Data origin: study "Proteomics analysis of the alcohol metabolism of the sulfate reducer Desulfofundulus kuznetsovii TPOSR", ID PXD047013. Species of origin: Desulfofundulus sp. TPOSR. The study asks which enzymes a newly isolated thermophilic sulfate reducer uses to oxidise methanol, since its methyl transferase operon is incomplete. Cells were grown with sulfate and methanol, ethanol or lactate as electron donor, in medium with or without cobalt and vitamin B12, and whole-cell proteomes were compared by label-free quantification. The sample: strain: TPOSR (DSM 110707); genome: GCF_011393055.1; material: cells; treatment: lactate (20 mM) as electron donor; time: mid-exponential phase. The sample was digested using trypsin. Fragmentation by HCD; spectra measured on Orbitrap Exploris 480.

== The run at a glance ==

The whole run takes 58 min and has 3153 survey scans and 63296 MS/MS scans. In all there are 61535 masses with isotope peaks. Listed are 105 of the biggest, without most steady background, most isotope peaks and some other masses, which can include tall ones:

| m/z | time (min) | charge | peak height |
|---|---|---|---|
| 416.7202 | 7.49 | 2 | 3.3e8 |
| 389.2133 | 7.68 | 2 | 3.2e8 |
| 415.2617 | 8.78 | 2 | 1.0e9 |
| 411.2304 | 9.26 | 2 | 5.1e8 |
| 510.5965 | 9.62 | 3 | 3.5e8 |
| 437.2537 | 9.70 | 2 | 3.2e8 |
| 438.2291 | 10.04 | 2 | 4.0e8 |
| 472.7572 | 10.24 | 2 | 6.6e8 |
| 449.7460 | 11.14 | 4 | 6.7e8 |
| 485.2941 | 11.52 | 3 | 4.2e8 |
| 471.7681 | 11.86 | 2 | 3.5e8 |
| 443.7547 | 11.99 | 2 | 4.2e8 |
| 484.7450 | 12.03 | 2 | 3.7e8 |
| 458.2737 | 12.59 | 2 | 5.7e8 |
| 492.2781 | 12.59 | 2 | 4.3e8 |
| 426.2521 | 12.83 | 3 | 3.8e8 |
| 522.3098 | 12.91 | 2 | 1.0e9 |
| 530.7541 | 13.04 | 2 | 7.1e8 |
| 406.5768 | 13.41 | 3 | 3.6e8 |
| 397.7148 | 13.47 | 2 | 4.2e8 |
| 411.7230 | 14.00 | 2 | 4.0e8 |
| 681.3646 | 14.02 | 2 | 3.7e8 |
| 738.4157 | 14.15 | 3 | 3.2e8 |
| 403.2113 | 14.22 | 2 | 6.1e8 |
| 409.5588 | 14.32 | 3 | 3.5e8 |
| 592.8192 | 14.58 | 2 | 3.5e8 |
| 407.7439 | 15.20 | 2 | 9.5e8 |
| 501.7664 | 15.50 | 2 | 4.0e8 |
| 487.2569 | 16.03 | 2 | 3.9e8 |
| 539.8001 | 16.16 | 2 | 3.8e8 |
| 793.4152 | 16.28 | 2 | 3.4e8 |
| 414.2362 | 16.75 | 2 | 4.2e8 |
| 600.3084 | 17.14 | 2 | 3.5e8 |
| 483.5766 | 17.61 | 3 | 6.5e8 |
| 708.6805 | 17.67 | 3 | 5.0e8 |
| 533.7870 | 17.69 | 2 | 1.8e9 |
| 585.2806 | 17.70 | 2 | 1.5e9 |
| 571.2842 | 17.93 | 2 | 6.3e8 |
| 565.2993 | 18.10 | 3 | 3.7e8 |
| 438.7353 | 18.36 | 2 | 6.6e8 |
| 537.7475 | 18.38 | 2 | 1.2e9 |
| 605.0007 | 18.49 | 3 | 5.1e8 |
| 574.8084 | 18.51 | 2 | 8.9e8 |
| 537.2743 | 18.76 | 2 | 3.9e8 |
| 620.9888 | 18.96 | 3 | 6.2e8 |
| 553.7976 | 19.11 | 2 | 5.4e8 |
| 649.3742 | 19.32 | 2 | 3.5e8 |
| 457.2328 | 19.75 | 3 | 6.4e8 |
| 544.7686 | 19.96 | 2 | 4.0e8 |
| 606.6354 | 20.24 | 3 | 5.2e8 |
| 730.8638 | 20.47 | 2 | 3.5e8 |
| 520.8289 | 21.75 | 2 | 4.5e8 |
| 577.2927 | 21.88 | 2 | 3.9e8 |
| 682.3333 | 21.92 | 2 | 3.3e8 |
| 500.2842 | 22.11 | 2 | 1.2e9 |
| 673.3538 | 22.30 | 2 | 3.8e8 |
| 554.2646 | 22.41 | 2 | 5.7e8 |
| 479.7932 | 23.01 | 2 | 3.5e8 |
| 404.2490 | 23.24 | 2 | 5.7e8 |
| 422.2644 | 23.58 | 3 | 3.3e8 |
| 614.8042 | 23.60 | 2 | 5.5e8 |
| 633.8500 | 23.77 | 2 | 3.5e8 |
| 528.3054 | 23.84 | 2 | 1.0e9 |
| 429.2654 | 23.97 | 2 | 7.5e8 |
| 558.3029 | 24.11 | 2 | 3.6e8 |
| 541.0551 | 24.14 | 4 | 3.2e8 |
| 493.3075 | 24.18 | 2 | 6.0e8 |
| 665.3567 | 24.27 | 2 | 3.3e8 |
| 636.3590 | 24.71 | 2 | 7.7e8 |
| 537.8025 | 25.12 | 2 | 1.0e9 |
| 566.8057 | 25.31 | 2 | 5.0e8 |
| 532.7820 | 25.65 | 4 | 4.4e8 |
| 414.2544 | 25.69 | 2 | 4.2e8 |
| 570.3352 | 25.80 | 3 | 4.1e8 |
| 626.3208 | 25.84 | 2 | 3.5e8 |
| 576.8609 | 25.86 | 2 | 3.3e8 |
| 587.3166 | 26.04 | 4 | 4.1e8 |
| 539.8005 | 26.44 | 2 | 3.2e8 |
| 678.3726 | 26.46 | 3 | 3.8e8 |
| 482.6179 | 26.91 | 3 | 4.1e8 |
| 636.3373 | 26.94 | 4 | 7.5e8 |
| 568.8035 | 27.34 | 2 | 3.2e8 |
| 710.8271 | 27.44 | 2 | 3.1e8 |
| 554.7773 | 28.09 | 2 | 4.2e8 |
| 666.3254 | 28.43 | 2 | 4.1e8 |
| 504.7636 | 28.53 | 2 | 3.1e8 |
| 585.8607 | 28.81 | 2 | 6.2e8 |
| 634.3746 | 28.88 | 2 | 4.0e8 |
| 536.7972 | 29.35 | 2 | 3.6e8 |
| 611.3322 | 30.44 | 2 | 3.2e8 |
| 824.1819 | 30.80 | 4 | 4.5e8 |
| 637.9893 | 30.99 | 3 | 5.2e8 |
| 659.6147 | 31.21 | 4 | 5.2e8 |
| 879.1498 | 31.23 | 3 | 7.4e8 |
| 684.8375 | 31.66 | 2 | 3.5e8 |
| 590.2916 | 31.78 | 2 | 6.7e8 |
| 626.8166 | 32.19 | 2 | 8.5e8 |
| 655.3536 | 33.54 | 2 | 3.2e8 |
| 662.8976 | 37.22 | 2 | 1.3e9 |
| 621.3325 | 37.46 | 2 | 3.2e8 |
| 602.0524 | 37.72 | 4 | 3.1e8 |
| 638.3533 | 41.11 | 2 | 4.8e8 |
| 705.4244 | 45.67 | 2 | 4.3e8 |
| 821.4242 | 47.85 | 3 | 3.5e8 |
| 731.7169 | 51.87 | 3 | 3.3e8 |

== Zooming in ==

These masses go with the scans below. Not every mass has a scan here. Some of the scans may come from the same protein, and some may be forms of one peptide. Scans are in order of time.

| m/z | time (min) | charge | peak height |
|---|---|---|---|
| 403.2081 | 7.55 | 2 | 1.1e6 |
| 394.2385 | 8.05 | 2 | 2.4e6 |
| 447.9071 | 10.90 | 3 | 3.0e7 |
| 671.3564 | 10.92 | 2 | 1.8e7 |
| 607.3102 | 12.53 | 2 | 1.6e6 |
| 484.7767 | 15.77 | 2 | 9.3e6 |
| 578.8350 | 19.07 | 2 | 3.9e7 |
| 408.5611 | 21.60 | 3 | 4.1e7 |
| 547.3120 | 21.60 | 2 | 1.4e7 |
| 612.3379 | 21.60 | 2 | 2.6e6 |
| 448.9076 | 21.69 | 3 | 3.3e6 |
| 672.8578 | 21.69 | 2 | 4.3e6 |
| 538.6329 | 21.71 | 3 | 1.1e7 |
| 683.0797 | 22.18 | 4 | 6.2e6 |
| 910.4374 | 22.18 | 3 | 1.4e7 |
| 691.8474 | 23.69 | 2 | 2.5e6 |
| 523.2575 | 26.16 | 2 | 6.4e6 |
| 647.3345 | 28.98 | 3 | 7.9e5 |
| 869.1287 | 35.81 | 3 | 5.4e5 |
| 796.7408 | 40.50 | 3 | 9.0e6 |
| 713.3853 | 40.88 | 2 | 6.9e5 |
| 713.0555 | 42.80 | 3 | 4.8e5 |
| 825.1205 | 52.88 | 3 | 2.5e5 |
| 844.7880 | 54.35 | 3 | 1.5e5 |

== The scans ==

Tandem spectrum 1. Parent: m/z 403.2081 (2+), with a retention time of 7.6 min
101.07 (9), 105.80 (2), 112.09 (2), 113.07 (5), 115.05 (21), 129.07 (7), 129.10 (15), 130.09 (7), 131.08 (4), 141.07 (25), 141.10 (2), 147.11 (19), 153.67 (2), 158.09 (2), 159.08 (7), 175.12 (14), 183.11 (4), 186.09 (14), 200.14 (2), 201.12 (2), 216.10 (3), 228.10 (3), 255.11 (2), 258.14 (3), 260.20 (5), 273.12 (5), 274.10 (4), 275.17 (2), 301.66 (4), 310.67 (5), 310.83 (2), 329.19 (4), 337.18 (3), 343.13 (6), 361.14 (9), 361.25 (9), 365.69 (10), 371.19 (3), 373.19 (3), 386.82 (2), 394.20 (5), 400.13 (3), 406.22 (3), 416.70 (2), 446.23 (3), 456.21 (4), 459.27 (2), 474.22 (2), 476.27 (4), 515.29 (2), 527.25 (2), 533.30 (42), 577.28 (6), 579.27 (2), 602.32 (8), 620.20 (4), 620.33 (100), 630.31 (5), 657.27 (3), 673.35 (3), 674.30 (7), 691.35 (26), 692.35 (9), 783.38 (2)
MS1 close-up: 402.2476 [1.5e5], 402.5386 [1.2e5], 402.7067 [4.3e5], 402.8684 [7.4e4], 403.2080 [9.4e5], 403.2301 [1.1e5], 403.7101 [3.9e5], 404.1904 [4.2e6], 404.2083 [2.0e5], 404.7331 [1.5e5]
ID: GGASGDTIK (secure)
From: Branched-chain amino acid transport system substrate-binding protein (SAMN02745219_00112, A0A1M6ADM6, Desulfofundulus thermosubterraneus)
Peak identities: internal-GA-CO 101.07; b(2) 115.05; internal-GA 129.07; y(1)-H2O 129.10; y(1)-NH3 130.09; internal-AS-CO 131.08; internal-AS-H2O 141.07; y(1) 147.11; a(3) 158.09; internal-AS 159.08; b(3) 186.09; internal-GAS 216.10; b(4)-H2O 255.11; y(5)-H2O++ 258.14; y(2) 260.20; b(4) 273.12; internal-GDT 274.10; y(6)-H2O++ 301.66; y(6)++ 310.67; y(7)-H2O++ 337.18; internal-SGDT 361.14; y(3) 361.25; y(8)-H2O++ 365.69; precursor-H2O++ 394.20; y(4) 476.27; y(5)-H2O 515.29; y(5) 533.30; y(6)-H2O 602.32; y(6) 620.33; y(7)-H2O 673.35

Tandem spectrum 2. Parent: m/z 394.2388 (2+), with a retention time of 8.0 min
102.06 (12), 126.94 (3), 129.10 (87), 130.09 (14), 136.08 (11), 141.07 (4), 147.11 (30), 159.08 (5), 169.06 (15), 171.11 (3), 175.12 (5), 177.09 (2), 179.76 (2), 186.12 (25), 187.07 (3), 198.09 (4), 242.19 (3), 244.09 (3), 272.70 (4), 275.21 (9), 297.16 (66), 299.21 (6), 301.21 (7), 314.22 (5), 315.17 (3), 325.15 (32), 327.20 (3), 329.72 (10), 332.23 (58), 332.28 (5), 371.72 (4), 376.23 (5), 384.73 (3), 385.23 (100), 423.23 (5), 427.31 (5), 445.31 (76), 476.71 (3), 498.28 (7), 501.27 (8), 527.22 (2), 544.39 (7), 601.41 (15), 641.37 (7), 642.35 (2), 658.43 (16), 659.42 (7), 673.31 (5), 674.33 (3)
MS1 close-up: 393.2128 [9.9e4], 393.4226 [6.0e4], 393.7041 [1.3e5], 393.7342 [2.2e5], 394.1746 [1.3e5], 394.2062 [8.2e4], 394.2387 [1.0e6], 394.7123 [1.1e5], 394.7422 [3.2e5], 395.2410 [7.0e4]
ID: EGGVLGKK (secure)
From: Branched-chain amino acid transport system substrate-binding protein (SAMN02745219_00112, A0A1M6ADM6, Desulfofundulus thermosubterraneus)
Peak identities: a(1) 102.06; y(1)-H2O 129.10; y(1)-NH3 130.09; y(1) 147.11; a(2) 159.08; b(2)-H2O 169.06; internal-LG 171.11; internal-GK 186.12; b(2) 187.07; b(3) 244.09; y(5)++ 272.70; y(2) 275.21; internal-LGK 299.21; y(6)++ 301.21; y(3)-H2O 314.22; b(4)-H2O 325.15; internal-GGVL 327.20; y(7)++ 329.72; y(3) 332.23; precursor-H2O++ 385.23; y(4)-H2O 427.31; y(4) 445.31; y(5) 544.39; y(6) 601.41; b(7) 641.37; y(7) 658.43

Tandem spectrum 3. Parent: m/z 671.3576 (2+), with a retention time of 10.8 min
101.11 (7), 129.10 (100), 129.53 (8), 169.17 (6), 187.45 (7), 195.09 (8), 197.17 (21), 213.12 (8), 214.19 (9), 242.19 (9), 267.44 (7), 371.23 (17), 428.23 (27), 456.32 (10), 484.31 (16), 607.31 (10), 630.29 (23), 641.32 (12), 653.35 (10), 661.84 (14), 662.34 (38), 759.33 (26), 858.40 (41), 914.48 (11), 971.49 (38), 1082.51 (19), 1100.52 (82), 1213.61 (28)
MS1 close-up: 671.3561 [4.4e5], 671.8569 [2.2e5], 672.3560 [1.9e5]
ID: KIEIVESDHGSK (secure)
From: Branched-chain amino acid transport system substrate-binding protein (SAMN02745219_00112, A0A1M6ADM6, Desulfofundulus thermosubterraneus)
Peak identities: a(1) 101.11; y(1)-H2O 129.10; internal-HG 195.09; a(2) 214.19; b(2) 242.19; b(3) 371.23; y(4) 428.23; a(4) 456.32; b(4) 484.31; y(11)++ 607.31; y(6) 630.29; precursor-H2O++ 662.34; y(7) 759.33; y(8) 858.40; b(8) 914.48; y(9) 971.49; y(10)-H2O 1082.51; y(10) 1100.52; y(11) 1213.61

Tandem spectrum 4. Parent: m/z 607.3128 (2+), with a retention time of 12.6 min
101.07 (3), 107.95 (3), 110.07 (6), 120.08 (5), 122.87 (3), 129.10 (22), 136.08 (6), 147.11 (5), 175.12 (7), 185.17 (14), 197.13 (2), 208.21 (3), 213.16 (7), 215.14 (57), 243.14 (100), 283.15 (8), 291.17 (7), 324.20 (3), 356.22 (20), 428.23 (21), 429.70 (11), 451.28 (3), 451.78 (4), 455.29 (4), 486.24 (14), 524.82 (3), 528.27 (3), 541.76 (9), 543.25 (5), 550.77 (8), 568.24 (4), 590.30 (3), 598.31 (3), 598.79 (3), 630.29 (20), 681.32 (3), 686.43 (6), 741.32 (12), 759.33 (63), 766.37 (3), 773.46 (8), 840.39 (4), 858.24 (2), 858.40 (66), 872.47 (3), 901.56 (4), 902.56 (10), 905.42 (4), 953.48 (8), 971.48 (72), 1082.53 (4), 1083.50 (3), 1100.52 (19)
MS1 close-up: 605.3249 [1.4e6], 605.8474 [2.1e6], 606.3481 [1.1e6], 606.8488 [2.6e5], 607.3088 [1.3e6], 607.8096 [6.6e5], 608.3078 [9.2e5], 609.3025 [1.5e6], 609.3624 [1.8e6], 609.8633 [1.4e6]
Relative to scan 3, this peptide measures about 128.09 Da lighter. Recurring here: that scan's y(4), y(6), y(7), y(8), y(9) and y(10). Shifted by that mass: scan 3's b(4) to 356.22 (b(3) here).
ID: IEIVESDHGSK (probable)
From: Branched-chain amino acid transport system substrate-binding protein (SAMN02745219_00112, A0A1M6ADM6, Desulfofundulus thermosubterraneus)
Peak identities: imm H 110.07; y(1)-H2O 129.10; y(1) 147.11; internal-IV-CO 185.17; internal-IV 213.16; a(2) 215.14; b(2) 243.14; y(3) 291.17; b(3) 356.22; y(4) 428.23; y(8)++ 429.70; b(4) 455.29; y(9)++ 486.24; y(10)-H2O++ 541.76; y(5) 543.25; y(10)++ 550.77; precursor-H2O++ 598.31; precursor-NH3++ 598.79; y(6) 630.29; y(7)-H2O 741.32; y(7) 759.33; y(8)-H2O 840.39; y(8) 858.40; y(9)-H2O 953.48; y(9) 971.48; y(10)-H2O 1082.53; y(10)-NH3 1083.50; y(10) 1100.52

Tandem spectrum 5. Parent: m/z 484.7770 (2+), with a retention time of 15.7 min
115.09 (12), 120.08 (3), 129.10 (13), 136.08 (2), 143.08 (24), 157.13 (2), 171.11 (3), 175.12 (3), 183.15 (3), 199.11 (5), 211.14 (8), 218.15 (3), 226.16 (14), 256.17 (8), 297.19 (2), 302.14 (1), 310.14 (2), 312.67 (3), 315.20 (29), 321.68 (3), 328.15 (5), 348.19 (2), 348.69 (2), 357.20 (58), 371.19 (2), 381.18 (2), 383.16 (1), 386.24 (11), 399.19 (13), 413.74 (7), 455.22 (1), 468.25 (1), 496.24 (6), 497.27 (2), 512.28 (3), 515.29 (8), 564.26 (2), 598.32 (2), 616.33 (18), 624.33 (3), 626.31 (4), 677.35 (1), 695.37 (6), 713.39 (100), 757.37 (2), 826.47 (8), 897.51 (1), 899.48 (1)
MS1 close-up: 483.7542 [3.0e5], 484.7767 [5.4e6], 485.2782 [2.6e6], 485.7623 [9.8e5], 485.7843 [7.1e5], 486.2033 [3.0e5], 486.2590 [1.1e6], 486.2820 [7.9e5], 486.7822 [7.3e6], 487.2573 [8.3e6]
ID: AALPTEAPKA (secure)
From: Branched-chain amino acid transport system substrate-binding protein (SAMN02745219_00112, A0A1M6ADM6, Desulfofundulus thermosubterraneus)
Peak identities: a(2) 115.09; b(2) 143.08; internal-PT-CO 171.11; internal-LP-CO 183.15; internal-PT 199.11; internal-LP 211.14; y(2) 218.15; internal-PK 226.16; b(3) 256.17; y(3)-H2O 297.19; internal-TEA 302.14; internal-PTE-H2O 310.14; y(3) 315.20; internal-PTE 328.15; y(7)-H2O++ 348.19; y(7)-NH3++ 348.69; y(7)++ 357.20; y(4) 386.24; internal-PTEA 399.19; y(8)++ 413.74; internal-PTEAP 496.24; y(5)-H2O 497.27; y(5) 515.29; y(6)-H2O 598.32; y(6) 616.33; internal-PTEAPK 624.33; y(7)-H2O 695.37; y(7) 713.39; y(8) 826.47; y(9) 897.51

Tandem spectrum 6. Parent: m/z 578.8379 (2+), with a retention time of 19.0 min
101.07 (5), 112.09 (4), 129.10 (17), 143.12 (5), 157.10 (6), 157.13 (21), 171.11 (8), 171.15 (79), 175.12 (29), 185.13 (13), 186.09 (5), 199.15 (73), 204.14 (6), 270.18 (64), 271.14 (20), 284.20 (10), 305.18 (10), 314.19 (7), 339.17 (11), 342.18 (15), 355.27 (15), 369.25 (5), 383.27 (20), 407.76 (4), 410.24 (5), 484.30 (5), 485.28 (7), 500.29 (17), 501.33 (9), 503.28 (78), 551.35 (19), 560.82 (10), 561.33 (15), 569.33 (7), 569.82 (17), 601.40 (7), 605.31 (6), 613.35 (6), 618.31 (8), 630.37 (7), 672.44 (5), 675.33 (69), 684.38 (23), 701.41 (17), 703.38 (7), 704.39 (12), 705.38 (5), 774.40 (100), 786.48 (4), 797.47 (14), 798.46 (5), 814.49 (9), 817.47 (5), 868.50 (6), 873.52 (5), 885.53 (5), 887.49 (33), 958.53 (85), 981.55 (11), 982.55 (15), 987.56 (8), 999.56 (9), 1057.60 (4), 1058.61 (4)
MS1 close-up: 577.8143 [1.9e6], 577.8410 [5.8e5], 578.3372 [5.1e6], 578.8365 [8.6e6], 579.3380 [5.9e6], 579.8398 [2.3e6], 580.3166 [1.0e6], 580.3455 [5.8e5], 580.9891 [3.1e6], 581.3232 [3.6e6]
ID: VVAIVGDPTTGK (secure)
From: Branched-chain amino acid transport system substrate-binding protein (SAMN02745219_00112, A0A1M6ADM6, Desulfofundulus thermosubterraneus)
Peak identities: y(1)-H2O 129.10; internal-VA-CO 143.12; internal-VG 157.10; internal-AI-CO 157.13; internal-VA 171.11; a(2) 171.15; internal-AI 185.13; b(2) 199.15; y(2) 204.14; b(3) 270.18; internal-VAI 284.20; y(3) 305.18; a(4) 355.27; b(4) 383.27; y(5)-H2O 485.28; y(5) 503.28; y(6) 618.31; y(7) 675.33; y(8) 774.40; y(9) 887.49; y(10) 958.53; y(11) 1057.60; y(11) isotope 1058.61

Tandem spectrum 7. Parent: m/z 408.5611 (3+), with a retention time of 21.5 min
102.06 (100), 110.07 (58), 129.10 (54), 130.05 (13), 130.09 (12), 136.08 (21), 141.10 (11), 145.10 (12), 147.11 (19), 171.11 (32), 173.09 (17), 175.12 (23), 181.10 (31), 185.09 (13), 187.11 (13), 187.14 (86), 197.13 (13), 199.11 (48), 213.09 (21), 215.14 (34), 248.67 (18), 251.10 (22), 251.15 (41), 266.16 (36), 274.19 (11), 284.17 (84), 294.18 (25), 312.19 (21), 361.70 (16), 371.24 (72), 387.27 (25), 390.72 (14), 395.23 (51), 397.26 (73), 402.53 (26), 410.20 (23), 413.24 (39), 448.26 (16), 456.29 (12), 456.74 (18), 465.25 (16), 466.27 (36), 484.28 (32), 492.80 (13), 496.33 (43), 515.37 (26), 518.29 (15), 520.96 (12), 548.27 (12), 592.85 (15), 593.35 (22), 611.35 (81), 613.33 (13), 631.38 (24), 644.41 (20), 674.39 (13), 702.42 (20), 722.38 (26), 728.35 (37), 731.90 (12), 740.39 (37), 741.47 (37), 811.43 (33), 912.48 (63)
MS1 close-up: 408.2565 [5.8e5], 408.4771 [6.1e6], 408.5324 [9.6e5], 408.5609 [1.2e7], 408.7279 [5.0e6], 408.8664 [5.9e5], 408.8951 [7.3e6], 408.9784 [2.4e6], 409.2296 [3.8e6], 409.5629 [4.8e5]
ID: PTLTAEDVLHK (secure)
From: Glutamine synthetase (SAMN02745219_02631, A0A1M6JK57, Desulfofundulus thermosubterraneus)
Peak identities: imm E 102.06; imm H 110.07; y(1)-H2O 129.10; y(1)-NH3 130.09; internal-TA-CO 145.10; y(1) 147.11; a(2) 171.11; internal-TA 173.09; b(2)-H2O 181.10; internal-TL-CO 187.14; internal-TL-H2O 197.13; b(2) 199.11; internal-TL 215.14; y(4)++ 248.67; internal-LH 251.15; y(2)-H2O 266.16; y(2) 284.17; b(3)-H2O 294.18; b(3) 312.19; y(6)-H2O++ 361.70; b(4)-H2O 395.23; y(3) 397.26; b(4) 413.24; a(5) 456.29; y(8)++ 456.74; internal-DVLH 465.25; b(5)-H2O 466.27; b(5) 484.28; y(4) 496.33; y(5) 611.35; b(6) 613.33; b(7) 728.35; y(6) 740.39; y(7) 811.43; y(8) 912.48
Likely co-fragmented peptide: APDYSIKDPEKLVR, charge 4, m/z 408.48; its peaks: y(1) 175.12; y(2) 274.19; y(3) 387.27; y(4) 515.37; y(5) 644.41; y(6) 741.47

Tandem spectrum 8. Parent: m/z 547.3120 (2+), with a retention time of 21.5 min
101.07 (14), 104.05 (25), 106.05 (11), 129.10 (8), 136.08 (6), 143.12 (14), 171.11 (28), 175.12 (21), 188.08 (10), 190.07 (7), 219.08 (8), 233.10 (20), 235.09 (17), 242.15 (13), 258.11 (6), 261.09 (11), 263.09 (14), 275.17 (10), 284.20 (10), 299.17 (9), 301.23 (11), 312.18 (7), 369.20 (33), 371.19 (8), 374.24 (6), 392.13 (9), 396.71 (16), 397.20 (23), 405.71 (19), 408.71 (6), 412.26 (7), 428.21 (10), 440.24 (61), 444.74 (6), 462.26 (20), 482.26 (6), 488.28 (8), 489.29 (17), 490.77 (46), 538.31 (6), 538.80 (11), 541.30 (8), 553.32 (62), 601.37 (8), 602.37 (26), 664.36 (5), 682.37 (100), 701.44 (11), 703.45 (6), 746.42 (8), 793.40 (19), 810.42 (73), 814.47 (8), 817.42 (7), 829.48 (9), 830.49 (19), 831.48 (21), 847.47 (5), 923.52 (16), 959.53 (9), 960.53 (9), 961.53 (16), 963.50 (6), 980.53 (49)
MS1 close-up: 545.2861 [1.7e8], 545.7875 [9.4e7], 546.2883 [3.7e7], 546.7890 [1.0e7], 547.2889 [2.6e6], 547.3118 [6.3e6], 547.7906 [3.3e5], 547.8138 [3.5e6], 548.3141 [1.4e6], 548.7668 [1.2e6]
ID: IGLQELAGHR (secure)
From: Formylmethanofuran dehydrogenase, subunit E (SAMN02745219_02682, A0A1M6JRN0, Desulfofundulus thermosubterraneus)
Peak identities: imm Q 101.07; a(2) 143.12; b(2) 171.11; y(1) 175.12; internal-LQ 242.15; internal-QE 258.11; b(3) 284.20; internal-GLQ 299.17; y(2) 312.18; y(3) 369.20; internal-LQE 371.19; y(7)-H2O++ 396.71; y(7)-NH3++ 397.20; y(7)++ 405.71; b(4) 412.26; internal-GLQE 428.21; y(4) 440.24; y(8)++ 462.26; y(9)-NH3++ 482.26; y(9)++ 490.77; precursor-H2O++ 538.31; precursor-NH3++ 538.80; b(5) 541.30; y(5) 553.32; y(6) 682.37; y(7)-NH3 793.40; y(7) 810.42; y(9)-NH3 963.50; y(9) 980.53

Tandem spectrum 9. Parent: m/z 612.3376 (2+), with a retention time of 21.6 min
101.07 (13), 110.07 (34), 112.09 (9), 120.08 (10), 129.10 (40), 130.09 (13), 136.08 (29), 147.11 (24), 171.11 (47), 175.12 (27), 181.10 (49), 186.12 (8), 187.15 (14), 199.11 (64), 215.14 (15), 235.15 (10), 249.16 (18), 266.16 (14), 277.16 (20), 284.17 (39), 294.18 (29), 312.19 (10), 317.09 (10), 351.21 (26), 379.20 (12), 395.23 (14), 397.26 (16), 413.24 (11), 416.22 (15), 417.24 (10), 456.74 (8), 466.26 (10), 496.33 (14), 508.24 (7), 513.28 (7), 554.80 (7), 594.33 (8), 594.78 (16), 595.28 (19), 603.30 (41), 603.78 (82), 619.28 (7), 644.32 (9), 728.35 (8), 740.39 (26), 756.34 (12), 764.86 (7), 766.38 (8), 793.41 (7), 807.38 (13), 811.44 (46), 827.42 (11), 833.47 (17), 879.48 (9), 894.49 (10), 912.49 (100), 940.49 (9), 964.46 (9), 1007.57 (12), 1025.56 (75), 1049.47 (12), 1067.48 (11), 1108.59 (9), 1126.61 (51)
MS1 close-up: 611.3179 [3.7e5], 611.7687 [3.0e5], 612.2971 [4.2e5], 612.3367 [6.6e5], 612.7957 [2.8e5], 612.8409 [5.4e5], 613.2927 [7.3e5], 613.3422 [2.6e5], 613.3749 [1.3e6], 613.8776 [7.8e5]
The same neutral mass as scan 7, at another charge and at about the same time. The peaks in common include that scan's y(1), y(2), y(3), y(4), y(6), y(7), y(8) and y(8)++.
ID: PTLTAEDVLHK (secure)
From: Glutamine synthetase (SAMN02745219_02631, A0A1M6JK57, Desulfofundulus thermosubterraneus)
Peak identities: imm H 110.07; y(1)-H2O 129.10; y(1)-NH3 130.09; y(1) 147.11; a(2) 171.11; b(2)-H2O 181.10; internal-TL-CO 187.15; b(2) 199.11; internal-TL 215.14; y(2)-H2O 266.16; y(2) 284.17; b(3)-H2O 294.18; b(3) 312.19; b(4)-H2O 395.23; y(3) 397.26; b(4) 413.24; y(8)++ 456.74; y(4) 496.33; y(9)++ 513.28; y(10)-H2O++ 554.80; y(5)-NH3 594.33; b(7) 728.35; y(6) 740.39; y(7)-H2O 793.41; y(7) 811.44; b(8) 827.42; y(8) 912.49; b(9) 940.49; y(9)-H2O 1007.57; y(9) 1025.56; y(10)-H2O 1108.59; y(10) 1126.61

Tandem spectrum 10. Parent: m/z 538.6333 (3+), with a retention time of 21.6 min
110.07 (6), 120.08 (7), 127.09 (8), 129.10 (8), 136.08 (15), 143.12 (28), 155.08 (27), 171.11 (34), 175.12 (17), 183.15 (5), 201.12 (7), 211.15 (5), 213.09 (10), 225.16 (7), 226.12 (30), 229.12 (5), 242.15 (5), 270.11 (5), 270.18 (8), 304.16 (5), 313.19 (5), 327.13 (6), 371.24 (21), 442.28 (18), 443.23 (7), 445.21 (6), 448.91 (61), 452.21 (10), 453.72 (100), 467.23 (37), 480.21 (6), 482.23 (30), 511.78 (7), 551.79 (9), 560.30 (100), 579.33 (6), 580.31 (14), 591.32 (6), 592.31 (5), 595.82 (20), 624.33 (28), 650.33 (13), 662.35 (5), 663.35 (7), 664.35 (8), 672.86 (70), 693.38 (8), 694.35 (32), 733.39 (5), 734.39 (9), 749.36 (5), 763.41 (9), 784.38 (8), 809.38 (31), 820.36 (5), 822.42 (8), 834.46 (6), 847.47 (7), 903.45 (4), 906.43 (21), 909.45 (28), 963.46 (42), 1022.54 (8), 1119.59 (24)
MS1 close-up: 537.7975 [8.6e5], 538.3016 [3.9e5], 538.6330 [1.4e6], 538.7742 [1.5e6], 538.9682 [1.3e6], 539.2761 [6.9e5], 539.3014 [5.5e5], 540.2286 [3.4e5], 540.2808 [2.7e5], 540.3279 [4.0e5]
ID: GLVPGAPLSENHAPVR (secure)
From: Glutamine synthetase (SAMN02745219_02631, A0A1M6JK57, Desulfofundulus thermosubterraneus)
Peak identities: imm H 110.07; internal-PG-CO 127.09; a(2) 143.12; internal-PG 155.08; b(2) 171.11; y(1) 175.12; internal-PL-CO 183.15; internal-LS 201.12; internal-PL 211.15; internal-PGA 226.12; b(3) 270.18; y(3) 371.24; y(4) 442.28; y(13)+++ 448.91; y(9)++ 511.78; y(10)-NH3++ 551.79; y(10)++ 560.30; y(5) 579.33; y(11)++ 595.82; y(12)++ 624.33; y(13)-NH3++ 664.35; y(13)++ 672.86; y(6) 693.38; y(7) 822.42; y(8) 909.45; y(9) 1022.54; y(10) 1119.59

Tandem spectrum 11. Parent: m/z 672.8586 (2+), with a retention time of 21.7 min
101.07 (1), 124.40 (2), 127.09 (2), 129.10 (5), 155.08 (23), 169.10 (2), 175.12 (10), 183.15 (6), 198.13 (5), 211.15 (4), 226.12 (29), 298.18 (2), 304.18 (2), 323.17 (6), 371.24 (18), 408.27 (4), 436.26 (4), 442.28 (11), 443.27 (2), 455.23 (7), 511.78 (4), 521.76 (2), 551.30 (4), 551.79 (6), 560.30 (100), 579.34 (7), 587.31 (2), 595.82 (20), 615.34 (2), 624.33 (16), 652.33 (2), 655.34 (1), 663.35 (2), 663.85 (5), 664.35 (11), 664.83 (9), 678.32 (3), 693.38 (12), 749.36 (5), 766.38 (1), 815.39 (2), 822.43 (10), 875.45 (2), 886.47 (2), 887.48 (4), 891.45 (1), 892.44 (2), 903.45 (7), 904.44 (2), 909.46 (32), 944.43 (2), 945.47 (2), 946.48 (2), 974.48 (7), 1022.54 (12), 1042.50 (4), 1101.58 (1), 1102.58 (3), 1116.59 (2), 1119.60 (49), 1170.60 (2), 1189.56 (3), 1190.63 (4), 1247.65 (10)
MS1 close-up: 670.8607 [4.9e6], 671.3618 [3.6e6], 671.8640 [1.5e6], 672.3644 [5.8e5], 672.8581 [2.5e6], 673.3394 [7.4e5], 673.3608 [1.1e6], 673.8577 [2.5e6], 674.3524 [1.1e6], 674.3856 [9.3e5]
Against scan 10, this peptide measures about 269.18 Da lighter. The two peak together, so the shorter may have broken off the longer in the ion source. The peaks in common include that scan's y(7), y(8), y(9), y(9)++, y(10), y(10)++, y(11)++ and y(12)++.
ID: PGAPLSENHAPVR (secure)
From: Glutamine synthetase (SAMN02745219_02631, A0A1M6JK57, Desulfofundulus thermosubterraneus)
Peak identities: a(2) 127.09; b(2) 155.08; internal-AP 169.10; y(1) 175.12; internal-PL-CO 183.15; a(3) 198.13; internal-PL 211.15; b(3) 226.12; internal-PLS 298.18; b(4) 323.17; y(3) 371.24; b(5) 436.26; y(4) 442.28; y(8)++ 455.23; y(9)++ 511.78; y(10)-H2O++ 551.30; y(10)-NH3++ 551.79; y(10)++ 560.30; y(5) 579.34; y(11)-NH3++ 587.31; y(11)++ 595.82; y(12)++ 624.33; b(7) 652.33; precursor-H2O++ 663.85; precursor-NH3++ 664.35; internal-PLSENH 678.32; y(6) 693.38; b(8) 766.38; y(7) 822.43; y(8)-H2O 891.45; y(8) 909.46; a(10) 946.48; b(10) 974.48; y(9) 1022.54; y(10)-H2O 1101.58; y(10)-NH3 1102.58; y(10) 1119.60; b(12) 1170.60; y(11) 1190.63; y(12) 1247.65

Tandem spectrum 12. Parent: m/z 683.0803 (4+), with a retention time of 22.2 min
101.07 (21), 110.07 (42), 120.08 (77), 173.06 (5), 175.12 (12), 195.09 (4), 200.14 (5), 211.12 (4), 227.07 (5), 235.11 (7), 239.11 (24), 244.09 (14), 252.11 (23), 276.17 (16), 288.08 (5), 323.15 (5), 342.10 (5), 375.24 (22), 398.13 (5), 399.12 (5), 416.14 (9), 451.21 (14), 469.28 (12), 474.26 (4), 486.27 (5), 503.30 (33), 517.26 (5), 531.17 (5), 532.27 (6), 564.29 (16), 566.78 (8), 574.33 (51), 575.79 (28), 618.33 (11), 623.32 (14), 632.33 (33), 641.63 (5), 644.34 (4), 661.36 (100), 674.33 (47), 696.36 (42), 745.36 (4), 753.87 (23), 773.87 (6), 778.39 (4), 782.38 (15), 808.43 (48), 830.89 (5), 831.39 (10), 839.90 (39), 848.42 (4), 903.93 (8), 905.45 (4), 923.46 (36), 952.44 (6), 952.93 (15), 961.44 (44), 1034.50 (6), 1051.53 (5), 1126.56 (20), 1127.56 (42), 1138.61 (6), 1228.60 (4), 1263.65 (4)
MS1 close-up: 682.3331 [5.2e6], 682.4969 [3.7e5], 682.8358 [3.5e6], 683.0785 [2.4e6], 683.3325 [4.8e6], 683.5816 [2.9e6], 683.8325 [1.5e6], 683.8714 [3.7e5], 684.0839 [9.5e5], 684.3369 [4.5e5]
ID: HNAQIVDKES[Formyl]IQDGDQDFSAQVTR (probable)
From: Branched-chain amino acid transport system substrate-binding protein (SAMN02745219_00112, A0A1M6ADM6, Desulfofundulus thermosubterraneus)
Peak identities: imm Q 101.07; imm H 110.07; imm F 120.08; internal-DG 173.06; y(1) 175.12; internal-FS 235.11; internal-QD 244.09; b(2) 252.11; y(2) 276.17; internal-DGD 288.08; b(3) 323.15; y(3) 375.24; internal-QDGD 416.14; b(4) 451.21; y(4)-NH3 486.27; y(4) 503.30; y(9)-H2O++ 517.26; b(5) 564.29; b(10)-H2O++ 566.78; y(5) 574.33; b(10)++ 575.79; b(11)-H2O++ 623.32; b(11)++ 632.33; y(6)-NH3 644.34; y(6) 661.36; b(12)++ 696.36; b(13)-NH3++ 745.36; b(13)++ 753.87; b(14)-NH3++ 773.87; b(7) 778.39; b(14)++ 782.38; y(7) 808.43; b(15)-H2O++ 830.89; b(15)-NH3++ 831.39; b(15)++ 839.90; b(16)++ 903.93; y(8)-H2O 905.45; y(8) 923.46; b(17)-H2O++ 952.44; b(17)-NH3++ 952.93; b(17)++ 961.44; y(9)-NH3 1034.50; y(9) 1051.53; b(11) 1263.65

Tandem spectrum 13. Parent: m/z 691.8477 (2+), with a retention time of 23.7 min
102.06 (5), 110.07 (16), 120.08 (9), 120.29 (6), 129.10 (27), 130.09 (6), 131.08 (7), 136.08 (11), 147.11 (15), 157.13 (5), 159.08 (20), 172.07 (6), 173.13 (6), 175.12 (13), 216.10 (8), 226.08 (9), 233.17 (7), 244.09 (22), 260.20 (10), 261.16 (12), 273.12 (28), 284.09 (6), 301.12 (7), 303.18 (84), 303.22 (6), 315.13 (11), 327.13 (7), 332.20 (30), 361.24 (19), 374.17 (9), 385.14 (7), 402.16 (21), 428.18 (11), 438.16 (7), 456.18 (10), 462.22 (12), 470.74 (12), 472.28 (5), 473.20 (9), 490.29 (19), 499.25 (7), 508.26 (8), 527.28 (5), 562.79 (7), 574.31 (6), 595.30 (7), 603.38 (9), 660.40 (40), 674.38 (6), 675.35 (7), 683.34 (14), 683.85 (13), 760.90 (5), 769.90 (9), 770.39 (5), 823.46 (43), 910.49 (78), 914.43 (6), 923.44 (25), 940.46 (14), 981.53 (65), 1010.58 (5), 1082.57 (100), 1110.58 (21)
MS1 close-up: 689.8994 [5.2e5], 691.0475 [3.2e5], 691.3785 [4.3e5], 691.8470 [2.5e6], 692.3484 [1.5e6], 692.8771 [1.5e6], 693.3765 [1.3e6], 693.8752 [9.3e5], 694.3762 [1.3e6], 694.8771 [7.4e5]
ID: TGNEASYGIETLK (secure)
From: Branched-chain amino acid transport system substrate-binding protein (SAMN02745219_00112, A0A1M6ADM6, Desulfofundulus thermosubterraneus)
Peak identities: imm E 102.06; y(1)-H2O 129.10; y(1)-NH3 130.09; a(2) 131.08; imm Y 136.08; y(1) 147.11; b(2) 159.08; internal-GN 172.07; internal-NE-CO 216.10; internal-NE-H2O 226.08; internal-NE 244.09; y(2) 260.20; b(3) 273.12; internal-GNE 301.12; internal-NEA 315.13; y(3) 361.24; a(4) 374.17; b(4)-NH3 385.14; b(4) 402.16; b(5)-NH3 456.18; y(4)-H2O 472.28; b(5) 473.20; y(4) 490.29; y(5) 603.38; y(6) 660.40; precursor-NH3++ 683.34; y(7) 823.46; y(8) 910.49; y(9) 981.53; y(10) 1110.58

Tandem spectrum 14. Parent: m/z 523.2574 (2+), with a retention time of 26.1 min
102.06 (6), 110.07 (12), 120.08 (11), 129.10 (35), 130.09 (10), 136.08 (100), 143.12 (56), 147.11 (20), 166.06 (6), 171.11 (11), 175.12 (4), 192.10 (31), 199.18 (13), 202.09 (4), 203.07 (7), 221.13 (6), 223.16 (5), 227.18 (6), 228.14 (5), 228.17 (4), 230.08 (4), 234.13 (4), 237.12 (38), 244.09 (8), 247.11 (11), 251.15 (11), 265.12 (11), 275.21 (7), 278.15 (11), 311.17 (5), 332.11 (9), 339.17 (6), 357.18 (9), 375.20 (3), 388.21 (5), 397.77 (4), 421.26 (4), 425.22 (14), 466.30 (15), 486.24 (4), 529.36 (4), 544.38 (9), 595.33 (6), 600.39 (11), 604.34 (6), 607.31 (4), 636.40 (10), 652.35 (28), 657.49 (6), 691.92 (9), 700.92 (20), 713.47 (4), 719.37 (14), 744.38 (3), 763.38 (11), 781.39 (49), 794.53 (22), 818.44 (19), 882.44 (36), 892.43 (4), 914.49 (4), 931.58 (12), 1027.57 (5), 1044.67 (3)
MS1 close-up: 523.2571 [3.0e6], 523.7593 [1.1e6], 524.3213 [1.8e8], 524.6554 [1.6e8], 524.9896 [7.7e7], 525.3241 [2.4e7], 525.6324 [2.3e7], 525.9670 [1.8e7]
ID: YTEGGLFMK (secure)
From: Branched-chain amino acid transport system substrate-binding protein (SAMN02745219_00112, A0A1M6ADM6, Desulfofundulus thermosubterraneus)
Peak identities: imm E 102.06; imm F 120.08; y(1)-H2O 129.10; y(1)-NH3 130.09; imm Y 136.08; internal-GL-CO 143.12; y(1) 147.11; internal-GL 171.11; internal-GGL 228.14; a(2) 237.12; internal-EGG 244.09; b(2)-H2O 247.11; b(2) 265.12; y(2) 278.15; internal-EGGL 357.18; internal-GGLF 375.20; y(3) 425.22; y(5) 595.33; y(6) 652.35; y(7)-H2O 763.38; y(7) 781.39; y(8) 882.44

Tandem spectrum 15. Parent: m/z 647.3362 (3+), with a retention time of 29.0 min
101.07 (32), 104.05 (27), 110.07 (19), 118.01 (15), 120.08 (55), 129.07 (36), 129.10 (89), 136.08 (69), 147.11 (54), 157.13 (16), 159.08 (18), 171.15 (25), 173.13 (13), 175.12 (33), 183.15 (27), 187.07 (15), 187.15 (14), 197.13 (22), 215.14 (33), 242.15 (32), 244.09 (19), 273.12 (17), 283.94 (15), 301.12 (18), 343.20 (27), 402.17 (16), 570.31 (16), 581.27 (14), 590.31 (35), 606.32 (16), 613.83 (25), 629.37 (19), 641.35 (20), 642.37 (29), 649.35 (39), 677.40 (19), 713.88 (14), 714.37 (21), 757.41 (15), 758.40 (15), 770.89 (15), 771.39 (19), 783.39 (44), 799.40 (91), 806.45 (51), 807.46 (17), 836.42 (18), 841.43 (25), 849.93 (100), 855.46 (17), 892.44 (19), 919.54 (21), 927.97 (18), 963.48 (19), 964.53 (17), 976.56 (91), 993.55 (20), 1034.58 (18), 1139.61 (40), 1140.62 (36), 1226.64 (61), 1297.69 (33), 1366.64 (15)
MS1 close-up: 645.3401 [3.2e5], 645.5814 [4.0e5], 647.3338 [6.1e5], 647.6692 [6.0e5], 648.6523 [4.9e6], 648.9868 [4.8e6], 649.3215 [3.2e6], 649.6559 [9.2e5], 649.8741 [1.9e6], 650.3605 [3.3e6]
ID: GALTGNEASYGIETLKGMK (secure)
From: Branched-chain amino acid transport system substrate-binding protein (SAMN02745219_00112, A0A1M6ADM6, Desulfofundulus thermosubterraneus)
Peak identities: a(2) 101.07; imm M 104.05; b(2) 129.07; y(1)-H2O 129.10; imm Y 136.08; y(1) 147.11; internal-TG 159.08; internal-LT-CO 187.15; internal-LT-H2O 197.13; internal-LT 215.14; b(3) 242.15; internal-NE 244.09; internal-TGN 273.12; internal-GNE 301.12; b(4) 343.20; internal-TGNE 402.17; y(10)++ 570.31; y(11)++ 613.83; y(12)++ 649.35; y(6) 677.40; y(13)++ 713.88; y(14)++ 770.89; y(14)++ isotope 771.39; y(15)++ 799.40; y(7) 806.45; y(16)++ 849.93; y(8) 919.54; y(9) 976.56; y(10) 1139.61; y(11) 1226.64; y(12) 1297.69

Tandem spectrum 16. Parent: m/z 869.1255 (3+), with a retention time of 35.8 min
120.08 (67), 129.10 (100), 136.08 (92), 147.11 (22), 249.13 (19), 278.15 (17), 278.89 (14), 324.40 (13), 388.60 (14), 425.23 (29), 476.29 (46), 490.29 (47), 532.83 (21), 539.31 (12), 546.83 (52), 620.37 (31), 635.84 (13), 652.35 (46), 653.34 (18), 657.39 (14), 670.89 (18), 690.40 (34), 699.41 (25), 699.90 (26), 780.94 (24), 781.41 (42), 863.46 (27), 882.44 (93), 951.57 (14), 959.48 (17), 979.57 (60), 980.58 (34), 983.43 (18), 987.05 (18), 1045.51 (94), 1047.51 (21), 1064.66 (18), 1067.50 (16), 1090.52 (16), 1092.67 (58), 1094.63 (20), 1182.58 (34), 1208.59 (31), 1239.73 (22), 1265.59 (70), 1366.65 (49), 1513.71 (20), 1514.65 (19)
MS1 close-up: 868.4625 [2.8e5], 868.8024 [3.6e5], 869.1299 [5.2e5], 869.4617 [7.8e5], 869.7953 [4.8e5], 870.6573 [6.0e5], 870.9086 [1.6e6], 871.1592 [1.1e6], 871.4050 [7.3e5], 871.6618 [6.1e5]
ID: none found

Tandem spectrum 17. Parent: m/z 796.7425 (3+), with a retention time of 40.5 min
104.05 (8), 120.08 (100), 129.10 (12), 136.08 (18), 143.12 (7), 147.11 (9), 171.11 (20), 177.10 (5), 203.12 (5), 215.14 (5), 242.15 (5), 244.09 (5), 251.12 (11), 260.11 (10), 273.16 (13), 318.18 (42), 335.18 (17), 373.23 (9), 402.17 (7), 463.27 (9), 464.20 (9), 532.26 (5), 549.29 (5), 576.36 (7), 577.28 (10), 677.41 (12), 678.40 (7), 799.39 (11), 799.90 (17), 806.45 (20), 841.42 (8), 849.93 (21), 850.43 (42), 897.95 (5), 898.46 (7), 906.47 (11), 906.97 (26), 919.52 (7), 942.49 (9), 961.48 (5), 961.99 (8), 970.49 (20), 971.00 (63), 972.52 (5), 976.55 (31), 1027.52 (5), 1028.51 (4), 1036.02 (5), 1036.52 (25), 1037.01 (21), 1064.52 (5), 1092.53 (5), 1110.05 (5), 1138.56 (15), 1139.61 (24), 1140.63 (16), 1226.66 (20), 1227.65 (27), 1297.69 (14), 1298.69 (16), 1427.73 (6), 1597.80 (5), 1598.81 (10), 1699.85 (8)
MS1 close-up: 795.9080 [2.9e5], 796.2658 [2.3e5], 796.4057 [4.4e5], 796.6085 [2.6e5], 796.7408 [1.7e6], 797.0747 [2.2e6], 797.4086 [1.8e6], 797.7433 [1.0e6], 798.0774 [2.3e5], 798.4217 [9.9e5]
Against scan 15, the neutral mass is about 448.22 Da heavier. Shared peaks include scan 15's y(7), y(8), y(9), y(10), y(11), y(12), y(15)++ and y(16)++. Shifted by that mass: that scan's b(2) to 577.28 (b(6) here).
ID: IGFMGALTGNEASYGIETLKGMK (secure)
From: Branched-chain amino acid transport system substrate-binding protein (SAMN02745219_00112, A0A1M6ADM6, Desulfofundulus thermosubterraneus)
Peak identities: imm M 104.05; imm F 120.08; y(1)-H2O 129.10; imm Y 136.08; a(2) 143.12; y(1) 147.11; b(2) 171.11; internal-LT 215.14; internal-GAL 242.15; internal-NE 244.09; internal-MGA 260.11; b(3) 318.18; y(3) 335.18; internal-TGNE 402.17; y(4) 463.27; a(6) 549.29; y(5) 576.36; b(6) 577.28; y(6) 677.41; y(15)++ 799.39; y(7) 806.45; y(16)-NH3++ 841.42; y(16)++ 849.93; y(16)++ isotope 850.43; y(17)-NH3++ 897.95; y(17)-NH3++ isotope 898.46; y(17)++ 906.47; y(8) 919.52; y(19)-NH3++ 961.99; y(19)++ 970.49; y(9) 976.55; b(20)++ 1027.52; y(20)++ 1036.02; y(10) 1139.61; y(11) 1226.66; y(11) isotope 1227.65; y(12) 1297.69; y(12) isotope 1298.69; y(15) 1597.80

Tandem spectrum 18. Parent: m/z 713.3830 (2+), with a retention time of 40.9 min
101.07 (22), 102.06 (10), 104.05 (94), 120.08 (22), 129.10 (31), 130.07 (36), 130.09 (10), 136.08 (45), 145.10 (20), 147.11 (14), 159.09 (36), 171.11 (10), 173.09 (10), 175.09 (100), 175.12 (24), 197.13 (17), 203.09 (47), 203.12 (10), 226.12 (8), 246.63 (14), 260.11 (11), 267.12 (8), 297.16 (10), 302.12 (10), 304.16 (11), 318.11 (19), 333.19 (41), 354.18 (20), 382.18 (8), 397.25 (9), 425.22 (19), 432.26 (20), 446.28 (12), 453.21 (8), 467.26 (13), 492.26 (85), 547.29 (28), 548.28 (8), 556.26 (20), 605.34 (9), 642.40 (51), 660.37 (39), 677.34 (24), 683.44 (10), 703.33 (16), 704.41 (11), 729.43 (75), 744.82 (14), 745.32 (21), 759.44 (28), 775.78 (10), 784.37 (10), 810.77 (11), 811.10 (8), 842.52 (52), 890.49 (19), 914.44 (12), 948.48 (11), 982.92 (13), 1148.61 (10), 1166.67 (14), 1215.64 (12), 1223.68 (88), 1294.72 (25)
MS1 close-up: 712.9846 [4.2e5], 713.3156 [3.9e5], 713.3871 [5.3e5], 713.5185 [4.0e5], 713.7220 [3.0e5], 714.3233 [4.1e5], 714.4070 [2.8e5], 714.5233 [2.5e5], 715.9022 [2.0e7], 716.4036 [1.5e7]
ID: MAGGD[Dehydrated]GLLSPVLWK (probable)
From: Branched-chain amino acid transport system substrate-binding protein (SAMN02745219_00112, A0A1M6ADM6, Desulfofundulus thermosubterraneus)
Peak identities: imm M 104.05; y(1)-H2O 129.10; y(1)-NH3 130.09; y(1) 147.11; imm W 159.09; internal-GL 171.11; a(2) 175.09; internal-PV 197.13; b(2) 203.09; b(3) 260.11; y(2) 333.19; internal-LSPV 397.25; y(3) 446.28; y(5) 642.40; y(6) 729.43; b(9) 784.37; y(7) 842.52; y(11) 1166.67; y(12) 1223.68; y(13) 1294.72

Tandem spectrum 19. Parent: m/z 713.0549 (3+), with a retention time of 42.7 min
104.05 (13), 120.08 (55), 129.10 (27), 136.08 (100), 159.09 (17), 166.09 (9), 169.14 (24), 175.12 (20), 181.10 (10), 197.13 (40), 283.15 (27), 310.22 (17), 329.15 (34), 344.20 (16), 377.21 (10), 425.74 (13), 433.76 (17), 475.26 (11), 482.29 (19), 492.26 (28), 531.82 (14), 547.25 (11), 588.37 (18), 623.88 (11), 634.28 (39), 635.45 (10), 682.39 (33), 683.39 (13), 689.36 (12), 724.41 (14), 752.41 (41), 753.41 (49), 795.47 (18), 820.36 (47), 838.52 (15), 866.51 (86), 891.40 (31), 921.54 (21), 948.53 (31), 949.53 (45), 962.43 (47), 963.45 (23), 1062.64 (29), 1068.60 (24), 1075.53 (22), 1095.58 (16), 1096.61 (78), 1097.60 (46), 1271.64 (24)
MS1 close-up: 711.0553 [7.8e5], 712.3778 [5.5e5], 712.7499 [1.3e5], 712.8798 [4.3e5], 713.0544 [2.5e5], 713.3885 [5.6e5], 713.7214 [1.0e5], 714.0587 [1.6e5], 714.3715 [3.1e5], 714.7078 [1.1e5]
ID: RLVPTDLAPVLAAWSEENR (secure)
From: Glutamine synthetase (SAMN02745219_02631, A0A1M6JK57, Desulfofundulus thermosubterraneus)
Peak identities: imm W 159.09; y(1) 175.12; internal-LVP 310.22; b(8)++ 433.76; b(9)++ 482.29; b(10)++ 531.82; y(4) 547.25; b(11)++ 588.37; b(12)++ 623.88; y(5) 634.28; b(6) 682.39; b(7) 795.47; y(6) 820.36; b(8) 866.51; y(7) 891.40; y(8) 962.43; b(10) 1062.64; y(9) 1075.53; y(11) 1271.64

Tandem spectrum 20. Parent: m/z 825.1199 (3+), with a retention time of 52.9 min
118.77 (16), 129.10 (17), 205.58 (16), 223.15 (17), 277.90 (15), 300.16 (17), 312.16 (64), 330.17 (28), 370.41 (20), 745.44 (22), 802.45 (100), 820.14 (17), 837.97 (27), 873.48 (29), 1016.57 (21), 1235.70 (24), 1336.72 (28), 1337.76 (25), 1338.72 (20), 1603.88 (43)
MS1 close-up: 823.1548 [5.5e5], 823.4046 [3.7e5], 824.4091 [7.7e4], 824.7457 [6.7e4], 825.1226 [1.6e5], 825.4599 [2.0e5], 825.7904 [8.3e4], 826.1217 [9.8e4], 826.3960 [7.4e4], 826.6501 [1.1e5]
ID: DTLLDAVAAPAVTDYLVNKLGWK (probable)
From: a variant or close relative of Branched-chain amino acid transport system substrate-binding protein (SAMN02745219_00112, A0A1M6ADM6, Desulfofundulus thermosubterraneus)
Peak identities: y(1)-H2O 129.10; internal-LDA 300.16; b(3)-H2O 312.16; b(3) 330.17; y(6) 745.44; y(14)++ 802.45; y(15)++ 837.97; y(16)++ 873.48; y(11) 1336.72; y(14) 1603.88

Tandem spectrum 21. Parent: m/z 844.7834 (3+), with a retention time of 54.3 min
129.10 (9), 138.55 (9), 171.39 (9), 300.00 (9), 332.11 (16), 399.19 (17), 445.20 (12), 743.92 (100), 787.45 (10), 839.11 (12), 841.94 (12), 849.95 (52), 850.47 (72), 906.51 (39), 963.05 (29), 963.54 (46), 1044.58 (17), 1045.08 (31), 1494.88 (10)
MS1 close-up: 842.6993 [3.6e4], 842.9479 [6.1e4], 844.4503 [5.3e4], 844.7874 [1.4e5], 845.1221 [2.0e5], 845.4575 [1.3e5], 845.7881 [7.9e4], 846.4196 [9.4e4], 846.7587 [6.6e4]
ID: ESDIYLLPDPATFVVFPWR[Methyl]PR (outside chance)
From: Glutamine synthetase (SAMN02745219_02631, A0A1M6JK57, Desulfofundulus thermosubterraneus), if the peptide is right
Peak identities: b(3) 332.11; b(4) 445.20; y(12)++ 743.92; precursor-NH3+++ 839.11; y(14)++ 849.95; y(15)++ 906.51; y(16)++ 963.05; y(16)++ isotope 963.54; y(17)++ 1044.58; y(17)++ isotope 1045.08

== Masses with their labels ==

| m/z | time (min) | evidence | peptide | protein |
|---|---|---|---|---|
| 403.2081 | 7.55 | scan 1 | GGASGDTIK | Branched-chain amino acid transport system substrate-binding protein (A0A1M6ADM6) |
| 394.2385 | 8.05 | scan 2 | EGGVLGKK | Branched-chain amino acid transport system substrate-binding protein (A0A1M6ADM6) |
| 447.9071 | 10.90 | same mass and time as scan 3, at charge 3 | KIEIVESDHGSK | Branched-chain amino acid transport system substrate-binding protein (A0A1M6ADM6) |
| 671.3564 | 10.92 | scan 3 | KIEIVESDHGSK | Branched-chain amino acid transport system substrate-binding protein (A0A1M6ADM6) |
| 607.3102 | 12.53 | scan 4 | IEIVESDHGSK | Branched-chain amino acid transport system substrate-binding protein (A0A1M6ADM6) |
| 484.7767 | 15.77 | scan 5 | AALPTEAPKA | Branched-chain amino acid transport system substrate-binding protein (A0A1M6ADM6) |
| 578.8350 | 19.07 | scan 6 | VVAIVGDPTTGK | Branched-chain amino acid transport system substrate-binding protein (A0A1M6ADM6) |
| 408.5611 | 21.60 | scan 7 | PTLTAEDVLHK | Glutamine synthetase (A0A1M6JK57) |
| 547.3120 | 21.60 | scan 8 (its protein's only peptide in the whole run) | IGLQELAGHR | Formylmethanofuran dehydrogenase, subunit E (A0A1M6JRN0) (rests on one peptide) |
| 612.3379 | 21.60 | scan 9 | PTLTAEDVLHK | Glutamine synthetase (A0A1M6JK57) |
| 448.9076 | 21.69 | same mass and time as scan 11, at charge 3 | PGAPLSENHAPVR | Glutamine synthetase (A0A1M6JK57) |
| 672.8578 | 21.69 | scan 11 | PGAPLSENHAPVR | Glutamine synthetase (A0A1M6JK57) |
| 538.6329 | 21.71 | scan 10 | GLVPGAPLSENHAPVR | Glutamine synthetase (A0A1M6JK57) |
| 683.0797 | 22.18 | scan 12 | HNAQIVDKES[Formyl]IQDGDQDFSAQVTR | Branched-chain amino acid transport system substrate-binding protein (A0A1M6ADM6) |
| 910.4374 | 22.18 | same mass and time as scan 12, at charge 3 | HNAQIVDKES[Formyl]IQDGDQDFSAQVTR | Branched-chain amino acid transport system substrate-binding protein (A0A1M6ADM6) |
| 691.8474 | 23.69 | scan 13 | TGNEASYGIETLK | Branched-chain amino acid transport system substrate-binding protein (A0A1M6ADM6) |
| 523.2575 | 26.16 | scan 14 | YTEGGLFMK | Branched-chain amino acid transport system substrate-binding protein (A0A1M6ADM6) |
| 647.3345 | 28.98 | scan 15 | GALTGNEASYGIETLKGMK | Branched-chain amino acid transport system substrate-binding protein (A0A1M6ADM6) |
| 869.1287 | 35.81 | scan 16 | unlabelled | - |
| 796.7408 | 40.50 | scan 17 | IGFMGALTGNEASYGIETLKGMK | Branched-chain amino acid transport system substrate-binding protein (A0A1M6ADM6) |
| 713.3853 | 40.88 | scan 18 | MAGGD[Dehydrated]GLLSPVLWK | Branched-chain amino acid transport system substrate-binding protein (A0A1M6ADM6) |
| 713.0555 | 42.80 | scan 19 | RLVPTDLAPVLAAWSEENR | Glutamine synthetase (A0A1M6JK57) |
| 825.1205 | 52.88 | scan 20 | DTLLDAVAAPAVTDYLVNKLGWK | a variant or close relative of Branched-chain amino acid transport system substrate-binding protein (A0A1M6ADM6) |
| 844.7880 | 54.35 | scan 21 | ESDIYLLPDPATFVVFPWR[Methyl]PR (only a guess) | Glutamine synthetase (A0A1M6JK57), if the peptide is right |

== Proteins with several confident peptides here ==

- Scans 1, 2, 3, 4, 5, 6, 12, 13, 14, 15, 17, 18 and 20: 13 peptides of Branched-chain amino acid transport system substrate-binding protein (SAMN02745219_00112, A0A1M6ADM6, Desulfofundulus thermosubterraneus) or of its close relatives.
- Scans 7, 9, 10, 11 and 19: 4 peptides of Glutamine synthetase (SAMN02745219_02631, A0A1M6JK57, Desulfofundulus thermosubterraneus). These scans cover residues 2-12, 297-315 and 360-375 of its 439 residues. Scan 21 may belong here too.